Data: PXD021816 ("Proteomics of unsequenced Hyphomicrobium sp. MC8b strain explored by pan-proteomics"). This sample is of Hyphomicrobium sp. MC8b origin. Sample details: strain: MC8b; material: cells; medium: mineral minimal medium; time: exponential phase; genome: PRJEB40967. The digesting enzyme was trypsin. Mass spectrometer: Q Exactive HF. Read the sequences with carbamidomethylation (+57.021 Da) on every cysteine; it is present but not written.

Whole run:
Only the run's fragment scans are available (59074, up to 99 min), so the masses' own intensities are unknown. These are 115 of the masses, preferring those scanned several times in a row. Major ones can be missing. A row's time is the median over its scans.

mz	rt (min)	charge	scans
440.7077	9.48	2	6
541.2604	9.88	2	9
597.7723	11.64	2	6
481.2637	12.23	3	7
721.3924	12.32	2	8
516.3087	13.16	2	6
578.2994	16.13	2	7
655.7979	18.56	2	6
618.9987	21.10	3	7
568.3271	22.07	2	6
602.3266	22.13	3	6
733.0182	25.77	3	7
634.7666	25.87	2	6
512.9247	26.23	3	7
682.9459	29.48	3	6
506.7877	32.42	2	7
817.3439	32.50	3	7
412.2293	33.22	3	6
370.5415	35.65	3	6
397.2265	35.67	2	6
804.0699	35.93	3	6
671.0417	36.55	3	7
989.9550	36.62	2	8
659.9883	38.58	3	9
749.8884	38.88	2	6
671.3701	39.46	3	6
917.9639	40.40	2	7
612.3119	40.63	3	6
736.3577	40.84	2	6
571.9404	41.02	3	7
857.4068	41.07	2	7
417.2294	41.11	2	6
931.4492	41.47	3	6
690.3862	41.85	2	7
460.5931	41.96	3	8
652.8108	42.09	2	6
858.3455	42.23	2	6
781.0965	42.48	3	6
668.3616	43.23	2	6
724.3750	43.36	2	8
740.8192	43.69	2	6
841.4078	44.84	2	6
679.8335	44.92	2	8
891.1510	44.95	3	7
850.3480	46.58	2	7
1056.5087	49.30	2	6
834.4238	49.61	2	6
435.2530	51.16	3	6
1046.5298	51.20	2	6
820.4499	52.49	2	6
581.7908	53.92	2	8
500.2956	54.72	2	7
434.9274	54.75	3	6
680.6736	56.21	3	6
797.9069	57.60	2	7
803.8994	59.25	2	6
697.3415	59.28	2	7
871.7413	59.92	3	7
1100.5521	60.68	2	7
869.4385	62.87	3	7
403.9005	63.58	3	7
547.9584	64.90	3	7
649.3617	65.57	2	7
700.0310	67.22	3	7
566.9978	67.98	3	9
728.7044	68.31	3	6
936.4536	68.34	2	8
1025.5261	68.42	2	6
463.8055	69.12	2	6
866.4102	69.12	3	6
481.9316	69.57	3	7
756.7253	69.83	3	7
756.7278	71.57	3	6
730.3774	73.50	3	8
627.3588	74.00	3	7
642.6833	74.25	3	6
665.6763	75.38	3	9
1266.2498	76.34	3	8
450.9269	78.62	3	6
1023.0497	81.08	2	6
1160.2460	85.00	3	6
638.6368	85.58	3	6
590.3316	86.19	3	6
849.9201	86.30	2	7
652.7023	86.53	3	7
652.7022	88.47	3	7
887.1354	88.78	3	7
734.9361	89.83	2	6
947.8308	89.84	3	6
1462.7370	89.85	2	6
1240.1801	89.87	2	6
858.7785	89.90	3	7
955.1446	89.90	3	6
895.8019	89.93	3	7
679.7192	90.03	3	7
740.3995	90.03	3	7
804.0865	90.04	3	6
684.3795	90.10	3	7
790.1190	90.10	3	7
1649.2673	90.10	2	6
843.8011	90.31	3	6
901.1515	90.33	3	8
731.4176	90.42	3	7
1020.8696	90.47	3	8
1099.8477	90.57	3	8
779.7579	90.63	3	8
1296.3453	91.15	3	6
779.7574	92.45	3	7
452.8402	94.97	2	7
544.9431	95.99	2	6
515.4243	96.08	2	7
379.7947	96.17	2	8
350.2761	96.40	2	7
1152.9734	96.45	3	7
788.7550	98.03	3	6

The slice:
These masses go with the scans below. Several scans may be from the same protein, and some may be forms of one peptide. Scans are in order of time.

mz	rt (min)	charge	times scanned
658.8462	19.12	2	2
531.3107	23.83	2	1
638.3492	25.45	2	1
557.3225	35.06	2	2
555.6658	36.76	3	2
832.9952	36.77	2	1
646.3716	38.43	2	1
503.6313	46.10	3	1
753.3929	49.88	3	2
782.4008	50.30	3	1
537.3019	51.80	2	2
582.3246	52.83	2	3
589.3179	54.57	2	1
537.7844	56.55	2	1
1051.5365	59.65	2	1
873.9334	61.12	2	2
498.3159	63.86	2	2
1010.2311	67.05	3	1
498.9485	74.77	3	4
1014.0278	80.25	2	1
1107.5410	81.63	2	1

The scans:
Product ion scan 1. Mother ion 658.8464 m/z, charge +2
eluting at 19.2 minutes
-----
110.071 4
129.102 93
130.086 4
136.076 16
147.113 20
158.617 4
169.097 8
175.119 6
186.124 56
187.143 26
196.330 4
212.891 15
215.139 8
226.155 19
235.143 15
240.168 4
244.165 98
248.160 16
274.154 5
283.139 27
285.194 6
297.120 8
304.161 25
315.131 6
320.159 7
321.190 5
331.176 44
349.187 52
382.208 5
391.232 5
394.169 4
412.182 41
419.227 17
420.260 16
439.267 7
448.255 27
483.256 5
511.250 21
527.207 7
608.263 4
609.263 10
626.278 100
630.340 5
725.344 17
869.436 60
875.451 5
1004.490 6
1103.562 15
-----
Peak identities:
m/z 147.113: y1
m/z 244.165: y2
m/z 869.436: y8
m/z 630.340: y11^2
m/z 186.124: b2
m/z 349.187: b3
m/z 448.255: b4
m/z 129.102: y1-18
m/z 130.086: y1-17
m/z 226.155: y2-18
m/z 169.097: b2-17
m/z 331.176: b3-18
m/z 321.190: a3
m/z 420.260: a4
m/z 283.139: int(PGQ)
m/z 297.120: int(GQE-18)
m/z 315.131: int(GQE)
m/z 382.208: int(VPGQ)
m/z 391.232: int(KYV)
m/z 412.182: int(PGQE)
m/z 511.250: int(PGQEV)
m/z 626.278: int(PGQEVD)
m/z 136.076: imm. Y
Peptide call: GKYVPGQEVDPK
How sure: very high

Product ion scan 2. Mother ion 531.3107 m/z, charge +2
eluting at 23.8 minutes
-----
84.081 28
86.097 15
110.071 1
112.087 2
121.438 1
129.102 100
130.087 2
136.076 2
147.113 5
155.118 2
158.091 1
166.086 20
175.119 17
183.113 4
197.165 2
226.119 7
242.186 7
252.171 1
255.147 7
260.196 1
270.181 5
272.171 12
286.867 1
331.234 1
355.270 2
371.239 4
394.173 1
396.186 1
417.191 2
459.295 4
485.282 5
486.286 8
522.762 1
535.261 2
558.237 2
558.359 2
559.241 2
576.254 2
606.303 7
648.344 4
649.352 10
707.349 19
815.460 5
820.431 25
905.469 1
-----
Peak identities:
m/z 175.119: y1
m/z 535.261: y4
m/z 606.303: y5
m/z 707.349: y6
m/z 820.431: y7
m/z 242.186: b2
m/z 355.270: b3
m/z 158.091: y1-17
m/z 417.191: y3-17
m/z 84.081: imm. K-17
m/z 86.097: imm. L/I
m/z 112.087: imm. R-17
Peptide call: IKLTATCVR
How sure: very high

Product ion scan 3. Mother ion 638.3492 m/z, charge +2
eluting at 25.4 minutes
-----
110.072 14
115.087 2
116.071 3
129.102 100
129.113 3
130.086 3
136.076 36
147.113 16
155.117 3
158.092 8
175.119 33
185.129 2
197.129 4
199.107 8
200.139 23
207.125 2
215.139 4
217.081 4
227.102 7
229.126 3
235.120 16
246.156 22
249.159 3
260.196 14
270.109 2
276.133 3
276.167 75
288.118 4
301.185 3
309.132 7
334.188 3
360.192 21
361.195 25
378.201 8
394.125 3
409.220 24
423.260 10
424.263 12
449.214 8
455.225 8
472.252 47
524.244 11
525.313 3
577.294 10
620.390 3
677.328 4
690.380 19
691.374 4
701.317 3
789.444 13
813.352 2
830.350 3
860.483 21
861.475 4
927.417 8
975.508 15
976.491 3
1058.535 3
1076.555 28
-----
Peak identities:
m/z 175.119: y1
m/z 276.167: y2
m/z 577.294: y5
m/z 690.380: y6
m/z 789.444: y7
m/z 860.483: y8
m/z 975.508: y9
m/z 1076.555: y10
m/z 200.139: b2
m/z 301.185: b3
m/z 158.092: y1-17
m/z 472.252: y4-18
m/z 1058.535: y10-18
m/z 270.109: int(TDA-18)
m/z 288.118: int(TDA)
m/z 129.113: imm. R
Peptide call: AKTDAVISVDTR
How sure: very high

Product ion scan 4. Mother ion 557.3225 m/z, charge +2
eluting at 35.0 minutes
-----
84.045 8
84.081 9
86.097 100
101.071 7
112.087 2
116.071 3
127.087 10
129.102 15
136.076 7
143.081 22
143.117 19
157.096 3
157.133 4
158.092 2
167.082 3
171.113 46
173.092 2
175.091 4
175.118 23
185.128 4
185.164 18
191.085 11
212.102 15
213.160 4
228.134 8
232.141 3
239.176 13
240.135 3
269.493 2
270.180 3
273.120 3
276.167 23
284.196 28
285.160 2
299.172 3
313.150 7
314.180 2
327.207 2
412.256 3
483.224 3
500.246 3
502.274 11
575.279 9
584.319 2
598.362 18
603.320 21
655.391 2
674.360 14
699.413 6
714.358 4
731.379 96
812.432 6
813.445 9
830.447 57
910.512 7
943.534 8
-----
Peak identities:
m/z 175.118: y1
m/z 232.141: y2
m/z 502.274: y5
m/z 603.320: y6
m/z 674.360: y7
m/z 731.379: y8
m/z 830.447: y9
m/z 943.534: y10
m/z 171.113: b2
m/z 284.196: b3
m/z 158.092: y1-17
m/z 314.180: y3-17
m/z 714.358: y8-17
m/z 812.432: y9-18
m/z 143.117: a2
m/z 129.102: int(VG-28)
m/z 157.096: int(VG)
m/z 157.133: int(AI-28)
m/z 173.092: int(AT)
m/z 185.128: int(AI)
m/z 185.164: int(IV-28)
m/z 213.160: int(IV)
m/z 228.134: int(VGA)
m/z 270.180: int(IVG)
m/z 273.120: int(TGN)
m/z 86.097: imm. L/I
m/z 112.087: imm. R-17
Peptide call: VAIVGATGNVGR
How sure: very high

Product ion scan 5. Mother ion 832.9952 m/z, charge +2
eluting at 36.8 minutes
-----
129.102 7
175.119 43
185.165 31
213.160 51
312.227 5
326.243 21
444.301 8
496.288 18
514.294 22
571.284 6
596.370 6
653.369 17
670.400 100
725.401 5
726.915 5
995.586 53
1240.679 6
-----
Peak identities:
m/z 175.119: y1
m/z 444.301: y3
m/z 670.400: y5
m/z 1240.679: y11
m/z 726.915: y13^2
m/z 213.160: b2
m/z 326.243: b3
m/z 596.370: b6
m/z 995.586: b10
m/z 653.369: y5-17
m/z 185.165: a2
m/z 496.288: int(PEIR)
Peptide call: VILVGNVGKDPEIRR
How sure: very high

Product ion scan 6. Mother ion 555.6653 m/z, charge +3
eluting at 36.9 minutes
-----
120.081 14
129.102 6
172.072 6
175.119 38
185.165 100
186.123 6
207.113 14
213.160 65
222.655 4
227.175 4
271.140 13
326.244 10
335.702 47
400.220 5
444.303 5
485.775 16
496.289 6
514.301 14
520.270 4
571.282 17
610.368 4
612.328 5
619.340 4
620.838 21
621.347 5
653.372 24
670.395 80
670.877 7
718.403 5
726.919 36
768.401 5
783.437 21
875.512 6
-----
Same neutral mass as scan 5, in a different charge state and at about the same time. Recurring here: that scan's b2, b3, y1, y3, y5 and y13^2.
Peak identities:
m/z 175.119: y1
m/z 444.303: y3
m/z 222.655: y3^2
m/z 670.395: y5
m/z 335.702: y5^2
m/z 485.775: y8^2
m/z 620.838: y11^2
m/z 726.919: y13^2
m/z 213.160: b2
m/z 326.244: b3
m/z 653.372: y5-17
m/z 768.401: y6-17
m/z 612.328: y11-17^2
m/z 718.403: y13-17^2
m/z 185.165: a2
m/z 172.072: int(GN)
m/z 186.123: int(GK)
m/z 227.175: int(IL)
m/z 271.140: int(VGN)
m/z 400.220: int(VGKD)
m/z 496.289: int(PEIR)
Peptide call: VILVGNVGKDPEIRR
How sure: very high

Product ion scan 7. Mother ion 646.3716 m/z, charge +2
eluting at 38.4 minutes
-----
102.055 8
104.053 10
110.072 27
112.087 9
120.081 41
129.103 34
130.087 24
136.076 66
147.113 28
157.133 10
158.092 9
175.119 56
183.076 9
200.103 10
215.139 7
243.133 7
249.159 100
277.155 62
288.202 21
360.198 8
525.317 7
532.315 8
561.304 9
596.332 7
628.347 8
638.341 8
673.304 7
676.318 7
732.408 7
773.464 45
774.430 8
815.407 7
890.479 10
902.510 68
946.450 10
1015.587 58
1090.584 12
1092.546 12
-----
Peak identities:
m/z 147.113: y1
m/z 532.315: y4
m/z 773.464: y7
m/z 902.510: y8
m/z 1015.587: y9
m/z 277.155: b2
m/z 129.103: y1-18
m/z 130.087: y1-17
m/z 249.159: a2
m/z 215.139: int(IE-28)
m/z 243.133: int(IE)
m/z 102.055: imm. E
m/z 112.087: imm. R-17
m/z 136.076: imm. Y
Peptide call: LYIEGALQTRK
How sure: high

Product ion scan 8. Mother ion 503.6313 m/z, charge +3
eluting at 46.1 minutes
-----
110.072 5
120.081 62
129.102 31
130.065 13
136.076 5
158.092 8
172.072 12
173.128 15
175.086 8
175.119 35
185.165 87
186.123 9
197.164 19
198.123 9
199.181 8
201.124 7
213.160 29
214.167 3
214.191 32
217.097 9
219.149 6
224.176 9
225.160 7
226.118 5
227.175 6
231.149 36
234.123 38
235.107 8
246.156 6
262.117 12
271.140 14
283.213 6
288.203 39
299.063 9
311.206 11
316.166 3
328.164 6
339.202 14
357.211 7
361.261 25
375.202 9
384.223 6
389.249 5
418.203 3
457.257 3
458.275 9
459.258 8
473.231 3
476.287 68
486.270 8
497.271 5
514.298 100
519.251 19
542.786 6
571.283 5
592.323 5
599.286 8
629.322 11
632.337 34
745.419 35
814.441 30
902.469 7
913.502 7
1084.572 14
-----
Against scan 6, this peptide measures about 156.10 Da lighter. The peaks in common include that scan's b2 and y1. Shifted by that mass, divided by the ion's charge: that scan's y3 to 288.203 (y2 here), y5 to 514.298 (y4 here), y11^2 to 542.786 (y10^2 here).
Peak identities:
m/z 175.119: y1
m/z 288.203: y2
m/z 514.298: y4
m/z 629.322: y5
m/z 814.441: y7
m/z 913.502: y8
m/z 457.257: y8^2
m/z 1084.572: y10
m/z 542.786: y10^2
m/z 592.323: y11^2
m/z 213.160: b2
m/z 158.092: y1-17
m/z 497.271: y4-17
m/z 185.165: a2
m/z 271.140: int(VGN)
m/z 384.223: int(LVGN)
Peptide call: VILVGNVGKDPEIR
How sure: very high

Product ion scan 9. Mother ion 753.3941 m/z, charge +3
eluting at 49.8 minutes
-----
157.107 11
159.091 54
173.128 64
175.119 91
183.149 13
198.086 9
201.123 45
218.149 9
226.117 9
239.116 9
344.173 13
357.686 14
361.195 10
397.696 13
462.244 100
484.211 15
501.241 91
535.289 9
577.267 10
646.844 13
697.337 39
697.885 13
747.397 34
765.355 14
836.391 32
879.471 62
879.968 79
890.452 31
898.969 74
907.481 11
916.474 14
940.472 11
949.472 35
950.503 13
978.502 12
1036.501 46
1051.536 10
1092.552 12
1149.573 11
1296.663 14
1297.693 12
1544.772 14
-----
Peak identities:
m/z 175.119: y1
m/z 361.195: y2
m/z 462.244: y3
m/z 577.267: y4
m/z 765.355: y6
m/z 836.391: y7
m/z 949.472: y8
m/z 1036.501: y9
m/z 1149.573: y10
m/z 879.471: y16^2
m/z 1051.536: y19^2
m/z 501.241: b4
m/z 357.686: b6^2
m/z 898.969: b17^2
m/z 157.107: y1-18
m/z 344.173: y2-17
m/z 484.211: b4-17
m/z 697.337: b6-17
m/z 397.696: b7-17^2
m/z 907.481: b8-17
m/z 978.502: b9-17
m/z 1092.552: b10-17
m/z 646.844: b12-17^2
m/z 890.452: b17-17^2
m/z 940.472: b18-18^2
m/z 747.397: precursor-18^3
m/z 173.128: int(LS-28)
m/z 201.123: int(LS)
m/z 159.091: imm. W
m/z 879.968: y16^2 M+1
Peptide call: RTQDGRPIANLSIATSDTWR
How sure: very high

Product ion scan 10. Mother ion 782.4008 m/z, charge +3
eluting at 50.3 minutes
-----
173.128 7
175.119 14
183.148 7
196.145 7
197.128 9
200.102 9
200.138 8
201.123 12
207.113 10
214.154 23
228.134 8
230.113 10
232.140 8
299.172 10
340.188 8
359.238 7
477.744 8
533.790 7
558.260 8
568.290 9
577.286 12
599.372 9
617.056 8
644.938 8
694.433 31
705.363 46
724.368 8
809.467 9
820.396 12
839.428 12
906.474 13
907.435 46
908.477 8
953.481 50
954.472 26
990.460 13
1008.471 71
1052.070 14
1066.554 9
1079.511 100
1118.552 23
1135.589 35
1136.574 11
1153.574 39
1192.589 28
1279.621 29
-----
Peak identities:
m/z 705.363: y5
m/z 820.396: y6
m/z 907.435: y7
m/z 1008.471: y8
m/z 1079.511: y9
m/z 1192.589: y10
m/z 1279.621: y11
m/z 230.113: b2
m/z 558.260: b5
m/z 839.428: b8
m/z 953.481: b9
m/z 1066.554: b10
m/z 533.790: b10^2
m/z 1153.574: b11
m/z 990.460: y8-18
m/z 1135.589: b11-18
m/z 1136.574: b11-17
m/z 568.290: b11-18^2
m/z 173.128: int(LS-28)
m/z 200.138: int(NL-28)
m/z 201.123: int(LS)
m/z 228.134: int(NL)
m/z 299.172: int(IAN)
Peptide call: TQDGRPIANLSIATSDTWRDK
How sure: very high

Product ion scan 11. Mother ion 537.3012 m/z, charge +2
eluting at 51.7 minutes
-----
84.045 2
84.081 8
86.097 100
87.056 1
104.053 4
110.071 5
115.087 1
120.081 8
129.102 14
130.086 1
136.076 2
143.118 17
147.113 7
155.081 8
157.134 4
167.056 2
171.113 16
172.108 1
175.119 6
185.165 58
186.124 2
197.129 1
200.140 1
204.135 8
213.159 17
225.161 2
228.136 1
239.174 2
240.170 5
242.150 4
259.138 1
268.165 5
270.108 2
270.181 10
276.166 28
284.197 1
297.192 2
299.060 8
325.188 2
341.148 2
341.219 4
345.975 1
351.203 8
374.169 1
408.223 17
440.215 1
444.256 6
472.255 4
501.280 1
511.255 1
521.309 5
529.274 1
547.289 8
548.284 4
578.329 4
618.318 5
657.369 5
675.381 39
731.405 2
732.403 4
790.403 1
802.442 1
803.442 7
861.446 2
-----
Peak identities:
m/z 147.113: y1
m/z 204.135: y2
m/z 351.203: y3
m/z 408.223: y4
m/z 521.309: y5
m/z 578.329: y6
m/z 675.381: y7
m/z 790.403: y8
m/z 861.446: y9
m/z 213.159: b2
m/z 284.197: b3
m/z 129.102: y1-18
m/z 130.086: y1-17
m/z 186.124: y2-18
m/z 185.165: a2
m/z 143.118: int(VA-28)
m/z 155.081: int(PG)
m/z 171.113: int(VA)
m/z 228.136: int(GIG)
m/z 268.165: int(PGI)
m/z 270.108: int(DPG)
m/z 325.188: int(PGIG)
m/z 341.148: int(ADPG)
m/z 472.255: int(PGIGF)
m/z 529.274: int(PGIGFG)
m/z 84.081: imm. K-17
m/z 86.097: imm. L/I
m/z 120.081: imm. F
Peptide call: IVADPGIGFGK
How sure: very high

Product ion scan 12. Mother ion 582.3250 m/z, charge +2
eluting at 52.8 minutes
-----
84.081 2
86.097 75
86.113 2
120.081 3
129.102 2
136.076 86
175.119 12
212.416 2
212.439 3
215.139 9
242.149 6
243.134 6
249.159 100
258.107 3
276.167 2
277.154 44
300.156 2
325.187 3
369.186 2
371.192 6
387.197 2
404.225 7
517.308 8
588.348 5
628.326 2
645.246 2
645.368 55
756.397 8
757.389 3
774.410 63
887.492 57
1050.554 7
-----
Compared with scan 7, the neutral mass is about 128.09 Da lighter. Recurring here: scan 7's b2. Moved by the same mass: scan 7's y4 to 404.225 (y3 here), y7 to 645.368 (y6 here), y8 to 774.410 (y7 here), y9 to 887.492 (y8 here).
Peak identities:
m/z 175.119: y1
m/z 276.167: y2
m/z 404.225: y3
m/z 517.308: y4
m/z 588.348: y5
m/z 645.368: y6
m/z 774.410: y7
m/z 887.492: y8
m/z 1050.554: y9
m/z 277.154: b2
m/z 387.197: y3-17
m/z 756.397: y7-18
m/z 757.389: y7-17
m/z 249.159: a2
m/z 215.139: int(IE-28)
m/z 242.149: int(LQ)
m/z 243.134: int(IE)
m/z 258.107: int(EGA)
m/z 300.156: int(IEG)
m/z 371.192: int(IEGA)
m/z 86.097: imm. L/I
m/z 136.076: imm. Y
Peptide call: LYIEGALQTR
How sure: very high

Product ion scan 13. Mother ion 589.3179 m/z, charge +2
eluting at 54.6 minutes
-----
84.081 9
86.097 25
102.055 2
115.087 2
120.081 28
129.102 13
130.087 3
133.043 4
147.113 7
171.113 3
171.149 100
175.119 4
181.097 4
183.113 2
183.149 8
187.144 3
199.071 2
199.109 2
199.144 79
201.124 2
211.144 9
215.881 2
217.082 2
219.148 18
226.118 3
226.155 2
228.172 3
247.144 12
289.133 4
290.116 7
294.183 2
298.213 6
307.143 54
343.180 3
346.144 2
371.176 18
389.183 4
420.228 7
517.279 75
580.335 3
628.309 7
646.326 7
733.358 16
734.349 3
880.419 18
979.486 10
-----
Peak identities:
m/z 147.113: y1
m/z 307.143: y2
m/z 420.228: y3
m/z 517.279: y4
m/z 646.326: y5
m/z 733.358: y6
m/z 880.419: y7
m/z 979.486: y8
m/z 199.144: b2
m/z 298.213: b3
m/z 129.102: y1-18
m/z 130.087: y1-17
m/z 289.133: y2-18
m/z 290.116: y2-17
m/z 628.309: y5-18
m/z 171.149: a2
m/z 183.149: int(PL-28)
m/z 199.071: int(SE-18)
m/z 211.144: int(PL)
m/z 217.082: int(SE)
m/z 219.148: int(VF-28)
m/z 247.144: int(VF)
m/z 371.176: int(PLC)
m/z 84.081: imm. K-17
m/z 86.097: imm. L/I
m/z 102.055: imm. E
m/z 120.081: imm. F
m/z 133.043: imm. C(cam)
Peptide call: VVVFSEPLCK
How sure: very high

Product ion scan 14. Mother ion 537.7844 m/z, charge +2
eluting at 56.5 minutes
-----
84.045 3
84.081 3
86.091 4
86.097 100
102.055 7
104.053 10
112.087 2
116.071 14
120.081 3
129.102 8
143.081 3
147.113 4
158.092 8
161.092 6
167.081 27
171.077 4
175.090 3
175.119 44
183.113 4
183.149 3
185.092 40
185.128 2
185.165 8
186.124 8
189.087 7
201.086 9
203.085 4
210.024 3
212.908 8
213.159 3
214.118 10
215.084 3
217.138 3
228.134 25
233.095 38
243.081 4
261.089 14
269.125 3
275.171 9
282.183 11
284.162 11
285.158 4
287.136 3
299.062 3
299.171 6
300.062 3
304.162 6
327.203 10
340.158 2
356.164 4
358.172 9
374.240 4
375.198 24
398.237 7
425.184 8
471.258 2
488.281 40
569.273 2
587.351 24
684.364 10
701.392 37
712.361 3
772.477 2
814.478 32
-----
Peak identities:
m/z 175.119: y1
m/z 304.162: y2
m/z 375.198: y3
m/z 488.281: y4
m/z 587.351: y5
m/z 701.392: y6
m/z 814.478: y7
m/z 261.089: b2
m/z 158.092: y1-17
m/z 287.136: y2-17
m/z 358.172: y3-17
m/z 471.258: y4-17
m/z 684.364: y6-17
m/z 243.081: b2-18
m/z 356.164: b3-18
m/z 569.273: b5-18
m/z 102.055: a1
m/z 233.095: a2
m/z 185.128: int(LA)
m/z 185.165: int(VL-28)
m/z 186.124: int(NV-28)
m/z 201.086: int(AE)
m/z 213.159: int(VL)
m/z 214.118: int(NV)
m/z 228.134: int(LN)
m/z 327.203: int(LNV)
m/z 398.237: int(NVLA)
m/z 84.045: imm. E-18
m/z 86.097: imm. L/I
m/z 104.053: imm. M
m/z 112.087: imm. R-17
Peptide call: EMLNVLAER
How sure: very high

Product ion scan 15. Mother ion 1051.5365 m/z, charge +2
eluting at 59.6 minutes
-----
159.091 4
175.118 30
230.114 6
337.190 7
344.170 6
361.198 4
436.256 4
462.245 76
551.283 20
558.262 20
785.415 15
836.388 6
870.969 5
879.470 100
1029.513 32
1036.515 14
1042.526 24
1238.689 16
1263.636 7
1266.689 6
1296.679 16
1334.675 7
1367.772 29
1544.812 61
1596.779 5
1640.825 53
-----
Compared with scan 9, this peptide measures about 156.10 Da lighter. The peaks in common include that scan's y1, y2, y3, y7, y9 and y16^2.
Peak identities:
m/z 175.118: y1
m/z 361.198: y2
m/z 462.245: y3
m/z 836.388: y7
m/z 1036.515: y9
m/z 1263.636: y11
m/z 1334.675: y12
m/z 1544.812: y14
m/z 879.470: y16^2
m/z 230.114: b2
m/z 558.262: b5
m/z 1266.689: b12
m/z 1640.825: b16
m/z 344.170: y2-17
m/z 870.969: y16-17^2
m/z 1238.689: a12
m/z 1042.526: precursor-18^2
m/z 159.091: imm. W
Peptide call: TQDGRPIANLSIATSDTWR
How sure: very high

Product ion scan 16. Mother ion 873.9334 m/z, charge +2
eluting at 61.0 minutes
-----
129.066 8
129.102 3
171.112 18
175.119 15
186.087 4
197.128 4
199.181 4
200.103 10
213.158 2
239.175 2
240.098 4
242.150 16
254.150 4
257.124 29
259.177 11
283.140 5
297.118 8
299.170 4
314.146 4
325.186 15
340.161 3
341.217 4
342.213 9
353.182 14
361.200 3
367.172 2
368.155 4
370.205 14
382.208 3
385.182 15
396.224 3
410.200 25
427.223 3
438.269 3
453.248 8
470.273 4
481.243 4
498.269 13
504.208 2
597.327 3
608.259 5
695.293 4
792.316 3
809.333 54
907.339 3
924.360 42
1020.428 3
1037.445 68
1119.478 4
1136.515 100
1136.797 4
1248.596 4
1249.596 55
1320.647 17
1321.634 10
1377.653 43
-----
Peak identities:
m/z 175.119: y1
m/z 361.200: y2
m/z 608.259: y4
m/z 695.293: y5
m/z 809.333: y6
m/z 924.360: y7
m/z 1037.445: y8
m/z 1136.515: y9
m/z 1249.596: y10
m/z 1320.647: y11
m/z 1377.653: y12
m/z 171.112: b2
m/z 242.150: b3
m/z 370.205: b4
m/z 498.269: b6
m/z 504.208: y3-17
m/z 792.316: y6-17
m/z 907.339: y7-17
m/z 1020.428: y8-17
m/z 1119.478: y9-17
m/z 353.182: b4-17
m/z 410.200: b5-17
m/z 481.243: b6-17
m/z 342.213: a4
m/z 470.273: a6
m/z 129.066: int(GA)
m/z 186.087: int(QG)
m/z 200.103: int(AQ)
m/z 213.158: int(IV)
m/z 257.124: int(GAQ)
m/z 314.146: int(GAQG)
m/z 341.217: int(GAIV)
Peptide call: IGAQGAIVIDNSSCWR
How sure: very high

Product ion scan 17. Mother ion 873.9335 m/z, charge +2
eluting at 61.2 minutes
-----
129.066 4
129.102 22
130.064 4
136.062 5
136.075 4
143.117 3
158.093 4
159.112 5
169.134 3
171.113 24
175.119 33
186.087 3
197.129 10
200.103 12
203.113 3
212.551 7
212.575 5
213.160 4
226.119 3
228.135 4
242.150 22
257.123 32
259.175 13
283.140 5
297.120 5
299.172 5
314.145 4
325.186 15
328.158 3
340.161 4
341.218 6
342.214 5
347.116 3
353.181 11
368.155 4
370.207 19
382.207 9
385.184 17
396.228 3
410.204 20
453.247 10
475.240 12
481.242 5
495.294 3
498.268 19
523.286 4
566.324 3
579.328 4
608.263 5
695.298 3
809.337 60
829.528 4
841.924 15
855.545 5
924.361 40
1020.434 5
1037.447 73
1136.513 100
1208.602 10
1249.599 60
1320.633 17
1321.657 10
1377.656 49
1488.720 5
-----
Same precursor as scan 16 and at about the same time. Recurring here: scan 16's y5, y6, y7, y8, y9, y10, y11 and y12.
Peak identities:
m/z 175.119: y1
m/z 608.263: y4
m/z 695.298: y5
m/z 809.337: y6
m/z 924.361: y7
m/z 1037.447: y8
m/z 1136.513: y9
m/z 1249.599: y10
m/z 1320.633: y11
m/z 1377.656: y12
m/z 171.113: b2
m/z 242.150: b3
m/z 370.207: b4
m/z 498.268: b6
m/z 158.093: y1-17
m/z 353.181: b4-17
m/z 410.204: b5-17
m/z 481.242: b6-17
m/z 143.117: a2
m/z 342.214: a4
m/z 129.066: int(GA)
m/z 186.087: int(QG)
m/z 200.103: int(AQ)
m/z 213.160: int(IV)
m/z 257.123: int(GAQ)
m/z 314.145: int(GAQG)
m/z 341.218: int(GAIV)
m/z 347.116: int(CW)
Peptide call: IGAQGAIVIDNSSCWR
How sure: very high

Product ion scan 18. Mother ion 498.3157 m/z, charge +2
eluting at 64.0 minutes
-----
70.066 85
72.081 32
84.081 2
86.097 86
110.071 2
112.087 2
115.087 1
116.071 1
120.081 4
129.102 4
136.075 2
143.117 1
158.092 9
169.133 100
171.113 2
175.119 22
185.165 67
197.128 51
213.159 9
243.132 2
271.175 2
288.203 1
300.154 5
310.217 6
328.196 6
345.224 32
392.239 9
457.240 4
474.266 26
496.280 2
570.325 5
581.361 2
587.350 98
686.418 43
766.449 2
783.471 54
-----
Peak identities:
m/z 175.119: y1
m/z 288.203: y2
m/z 345.224: y3
m/z 474.266: y4
m/z 587.350: y5
m/z 686.418: y6
m/z 783.471: y7
m/z 392.239: y7^2
m/z 213.159: b2
m/z 158.092: y1-17
m/z 271.175: y2-17
m/z 328.196: y3-17
m/z 457.240: y4-17
m/z 570.325: y5-17
m/z 766.449: y7-17
m/z 185.165: a2
m/z 143.117: int(GL-28)
m/z 169.133: int(PV-28)
m/z 171.113: int(GL)
m/z 197.128: int(PV)
m/z 243.132: int(IE)
m/z 300.154: int(IEG)
m/z 70.066: imm. P
m/z 72.081: imm. V
m/z 86.097: imm. L/I
m/z 112.087: imm. R-17
Peptide call: VIPVIEGLR
How sure: low
Not ruled out: VLPVIEGLR, low
The sequence fits with Ile and with Leu.

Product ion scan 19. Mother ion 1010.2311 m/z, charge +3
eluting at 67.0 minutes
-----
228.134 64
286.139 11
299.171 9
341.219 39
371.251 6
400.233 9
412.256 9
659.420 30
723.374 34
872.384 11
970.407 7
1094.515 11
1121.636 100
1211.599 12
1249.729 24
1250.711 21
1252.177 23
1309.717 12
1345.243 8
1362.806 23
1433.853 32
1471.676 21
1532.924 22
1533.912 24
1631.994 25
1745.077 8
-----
Peak identities: nothing assigned
Peptide call: no peptide assigned

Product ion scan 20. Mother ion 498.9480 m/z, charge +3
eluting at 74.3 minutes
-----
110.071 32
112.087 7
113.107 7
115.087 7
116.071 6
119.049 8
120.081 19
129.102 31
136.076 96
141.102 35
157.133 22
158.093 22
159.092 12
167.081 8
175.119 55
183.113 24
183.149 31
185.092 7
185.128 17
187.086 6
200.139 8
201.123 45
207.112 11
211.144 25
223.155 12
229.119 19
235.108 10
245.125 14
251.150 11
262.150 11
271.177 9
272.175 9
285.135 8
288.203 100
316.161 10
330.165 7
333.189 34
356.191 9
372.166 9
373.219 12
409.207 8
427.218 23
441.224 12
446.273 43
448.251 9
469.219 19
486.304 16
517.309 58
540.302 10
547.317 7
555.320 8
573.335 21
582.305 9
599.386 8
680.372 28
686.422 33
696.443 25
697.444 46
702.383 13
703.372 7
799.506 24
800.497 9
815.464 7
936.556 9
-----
Peak identities:
m/z 175.119: y1
m/z 262.150: y2
m/z 333.189: y3
m/z 446.273: y4
m/z 517.309: y5
m/z 680.372: y6
m/z 486.304: b4
m/z 573.335: b5
m/z 702.383: b6
m/z 815.464: b7
m/z 158.093: y1-17
m/z 245.125: y2-17
m/z 316.161: y3-17
m/z 272.175: b2-18
m/z 330.165: int(SEL)
m/z 112.087: imm. R-17
m/z 120.081: imm. F
m/z 136.076: imm. Y
Peptide call: K(me)FPVSELYALASR
How sure: low
Not ruled out: KFPVSE(me)LYALASR, very low
Same sequence; the site is what is uncertain.

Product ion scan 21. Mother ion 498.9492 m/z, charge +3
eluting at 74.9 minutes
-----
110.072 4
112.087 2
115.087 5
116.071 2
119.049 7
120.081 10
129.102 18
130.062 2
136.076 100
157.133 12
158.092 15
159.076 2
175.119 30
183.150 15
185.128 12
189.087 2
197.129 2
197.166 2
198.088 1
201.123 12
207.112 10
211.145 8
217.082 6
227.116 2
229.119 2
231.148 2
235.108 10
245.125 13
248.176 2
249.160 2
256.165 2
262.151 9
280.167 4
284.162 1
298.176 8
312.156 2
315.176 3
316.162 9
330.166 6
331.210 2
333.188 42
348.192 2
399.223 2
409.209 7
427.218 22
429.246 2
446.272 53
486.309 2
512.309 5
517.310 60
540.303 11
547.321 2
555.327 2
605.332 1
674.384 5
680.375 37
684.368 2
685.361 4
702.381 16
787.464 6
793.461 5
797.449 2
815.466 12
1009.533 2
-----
Peak identities:
m/z 175.119: y1
m/z 262.151: y2
m/z 333.188: y3
m/z 446.272: y4
m/z 517.310: y5
m/z 680.375: y6
m/z 793.461: y7
m/z 1009.533: y9
m/z 486.309: b4
m/z 702.381: b6
m/z 815.466: b7
m/z 158.092: y1-17
m/z 245.125: y2-17
m/z 315.176: y3-18
m/z 316.162: y3-17
m/z 429.246: y4-17
m/z 555.327: b5-18
m/z 684.368: b6-18
m/z 685.361: b6-17
m/z 797.449: b7-18
m/z 674.384: a6
m/z 157.133: int(AL-28)
m/z 159.076: int(AS)
m/z 185.128: int(AL)
m/z 189.087: int(SE-28)
m/z 197.129: int(PV)
m/z 207.112: int(YA-28)
m/z 217.082: int(SE)
m/z 235.108: int(YA)
m/z 256.165: int(ALA)
m/z 284.162: int(PVS)
m/z 312.156: int(SEL-18)
m/z 330.166: int(SEL)
m/z 348.192: int(LYA)
m/z 112.087: imm. R-17
m/z 120.081: imm. F
m/z 136.076: imm. Y
Peptide call: K(me)FPVSELYALASR
How sure: very low
Not ruled out: KFPVSE(me)LYALASR, very low
Same sequence; the site is what is uncertain.

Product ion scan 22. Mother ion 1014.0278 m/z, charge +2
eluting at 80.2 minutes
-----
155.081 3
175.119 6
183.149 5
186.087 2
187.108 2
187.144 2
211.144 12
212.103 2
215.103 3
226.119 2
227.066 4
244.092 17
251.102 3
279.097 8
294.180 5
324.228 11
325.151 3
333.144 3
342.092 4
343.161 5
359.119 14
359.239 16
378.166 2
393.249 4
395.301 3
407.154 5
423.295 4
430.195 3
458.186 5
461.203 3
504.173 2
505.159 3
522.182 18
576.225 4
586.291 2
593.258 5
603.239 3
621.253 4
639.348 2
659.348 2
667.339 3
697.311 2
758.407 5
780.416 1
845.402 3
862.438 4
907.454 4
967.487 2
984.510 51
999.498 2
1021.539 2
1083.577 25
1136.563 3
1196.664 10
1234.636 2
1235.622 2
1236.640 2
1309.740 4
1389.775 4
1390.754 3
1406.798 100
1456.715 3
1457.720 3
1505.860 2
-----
Peak identities: nothing assigned
Peptide call: unassigned

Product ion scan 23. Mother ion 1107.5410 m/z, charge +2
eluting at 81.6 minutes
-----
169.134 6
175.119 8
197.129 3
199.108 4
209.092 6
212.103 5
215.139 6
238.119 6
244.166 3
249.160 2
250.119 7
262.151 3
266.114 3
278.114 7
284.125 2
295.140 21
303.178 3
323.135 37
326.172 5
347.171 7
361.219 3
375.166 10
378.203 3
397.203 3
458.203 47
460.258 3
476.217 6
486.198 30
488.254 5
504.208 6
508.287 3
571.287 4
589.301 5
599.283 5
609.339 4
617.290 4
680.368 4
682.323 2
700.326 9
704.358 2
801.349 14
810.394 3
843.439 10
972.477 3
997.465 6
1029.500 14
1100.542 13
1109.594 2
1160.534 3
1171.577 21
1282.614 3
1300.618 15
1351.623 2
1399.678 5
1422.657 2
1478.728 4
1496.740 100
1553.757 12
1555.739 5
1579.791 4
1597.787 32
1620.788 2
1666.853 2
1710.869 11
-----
Peak identities:
m/z 175.119: y1
m/z 262.151: y2
m/z 361.219: y3
m/z 508.287: y4
m/z 609.339: y5
m/z 843.439: y7
m/z 972.477: y8
m/z 1029.500: y9
m/z 1100.542: y10
m/z 1171.577: y11
m/z 1300.618: y12
m/z 1399.678: y13
m/z 1496.740: y14
m/z 1597.787: y15
m/z 1710.869: y16
m/z 284.125: b3
m/z 504.208: b5
m/z 617.290: b6
m/z 1282.614: y12-18
m/z 1478.728: y14-18
m/z 209.092: b2-18
m/z 266.114: b3-18
m/z 323.135: b4-18
m/z 486.198: b5-18
m/z 599.283: b6-18
m/z 700.326: b7-18
m/z 199.108: a2
m/z 476.217: a5
m/z 589.301: a6
m/z 169.134: int(PV-28)
m/z 197.129: int(PV)
m/z 212.103: int(PGG)
m/z 215.139: int(IT)
m/z 278.114: int(GGY)
m/z 326.172: int(PVE)
m/z 375.166: int(PGGY)
m/z 378.203: int(YIT)
m/z 488.254: int(PGGYI)
Peptide call: EPGGYITPVEAAGEFSTFVSR
How sure: very high

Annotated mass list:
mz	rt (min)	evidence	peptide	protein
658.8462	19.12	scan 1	GKYVPGQEVDPK	asd
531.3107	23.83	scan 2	IKLTATCVR	asd
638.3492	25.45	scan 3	AKTDAVISVDTR	Dihydropteroate synthase (A0A1I7MZM7)
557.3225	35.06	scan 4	VAIVGATGNVGR	asd
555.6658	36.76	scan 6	VILVGNVGKDPEIRR	Single-stranded DNA-binding protein (A0A1I7N2Q4)
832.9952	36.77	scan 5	VILVGNVGKDPEIRR	Single-stranded DNA-binding protein (A0A1I7N2Q4)
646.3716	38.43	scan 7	LYIEGALQTRK	Single-stranded DNA-binding protein (A0A1I7N2Q4)
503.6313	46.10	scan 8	VILVGNVGKDPEIR	Single-stranded DNA-binding protein (A0A1I7N2Q4)
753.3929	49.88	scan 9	RTQDGRPIANLSIATSDTWR	Single-stranded DNA-binding protein (A0A1I7N2Q4)
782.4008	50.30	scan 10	TQDGRPIANLSIATSDTWRDK	Single-stranded DNA-binding protein (A0A1I7N2Q4)
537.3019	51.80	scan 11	IVADPGIGFGK	Dihydropteroate synthase (A0A1I7MZM7)
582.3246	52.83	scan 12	LYIEGALQTR	Single-stranded DNA-binding protein (A0A1I7N2Q4)
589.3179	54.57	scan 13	VVVFSEPLCK	Single-stranded DNA-binding protein (A0A1I7N2Q4)
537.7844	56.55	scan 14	EMLNVLAER	asd
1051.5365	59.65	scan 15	TQDGRPIANLSIATSDTWR	Single-stranded DNA-binding protein (A0A1I7N2Q4)
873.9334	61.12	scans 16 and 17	IGAQGAIVIDNSSCWR	a variant or close relative of asd
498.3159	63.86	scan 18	VIPVIEGLR (I or L uncertain)	a variant or close relative of Dihydropteroate synthase (A0A1I7MZM7)
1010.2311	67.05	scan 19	no label	-
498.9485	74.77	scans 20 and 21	K(me)FPVSELYALASR (uncertain)	a variant or close relative of asd, if the peptide is right
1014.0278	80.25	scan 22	no label	-
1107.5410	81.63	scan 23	EPGGYITPVEAAGEFSTFVSR	asd

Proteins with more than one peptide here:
- Scans 1, 2, 4, 14, 16, 17 and 23: 6 peptides of Aspartate-semialdehyde dehydrogenase (asd, A0A1I7NST7, Hyphomicrobium facile) or of its close relatives. Scans 20 and 21 may belong here too.
- Scans 3, 11 and 18: 3 peptides of Dihydropteroate synthase (SAMN04488557_0872, A0A1I7MZM7, Hyphomicrobium facile) or of its close relatives.
- Scans 5, 6, 7, 8, 9, 10, 12, 13 and 15: 8 peptides of Single-stranded DNA-binding protein (SAMN04488557_1131, A0A1I7N2Q4, Hyphomicrobium facile). These scans cover residues 8-43, 57-66 and 78-88 of its 178 residues.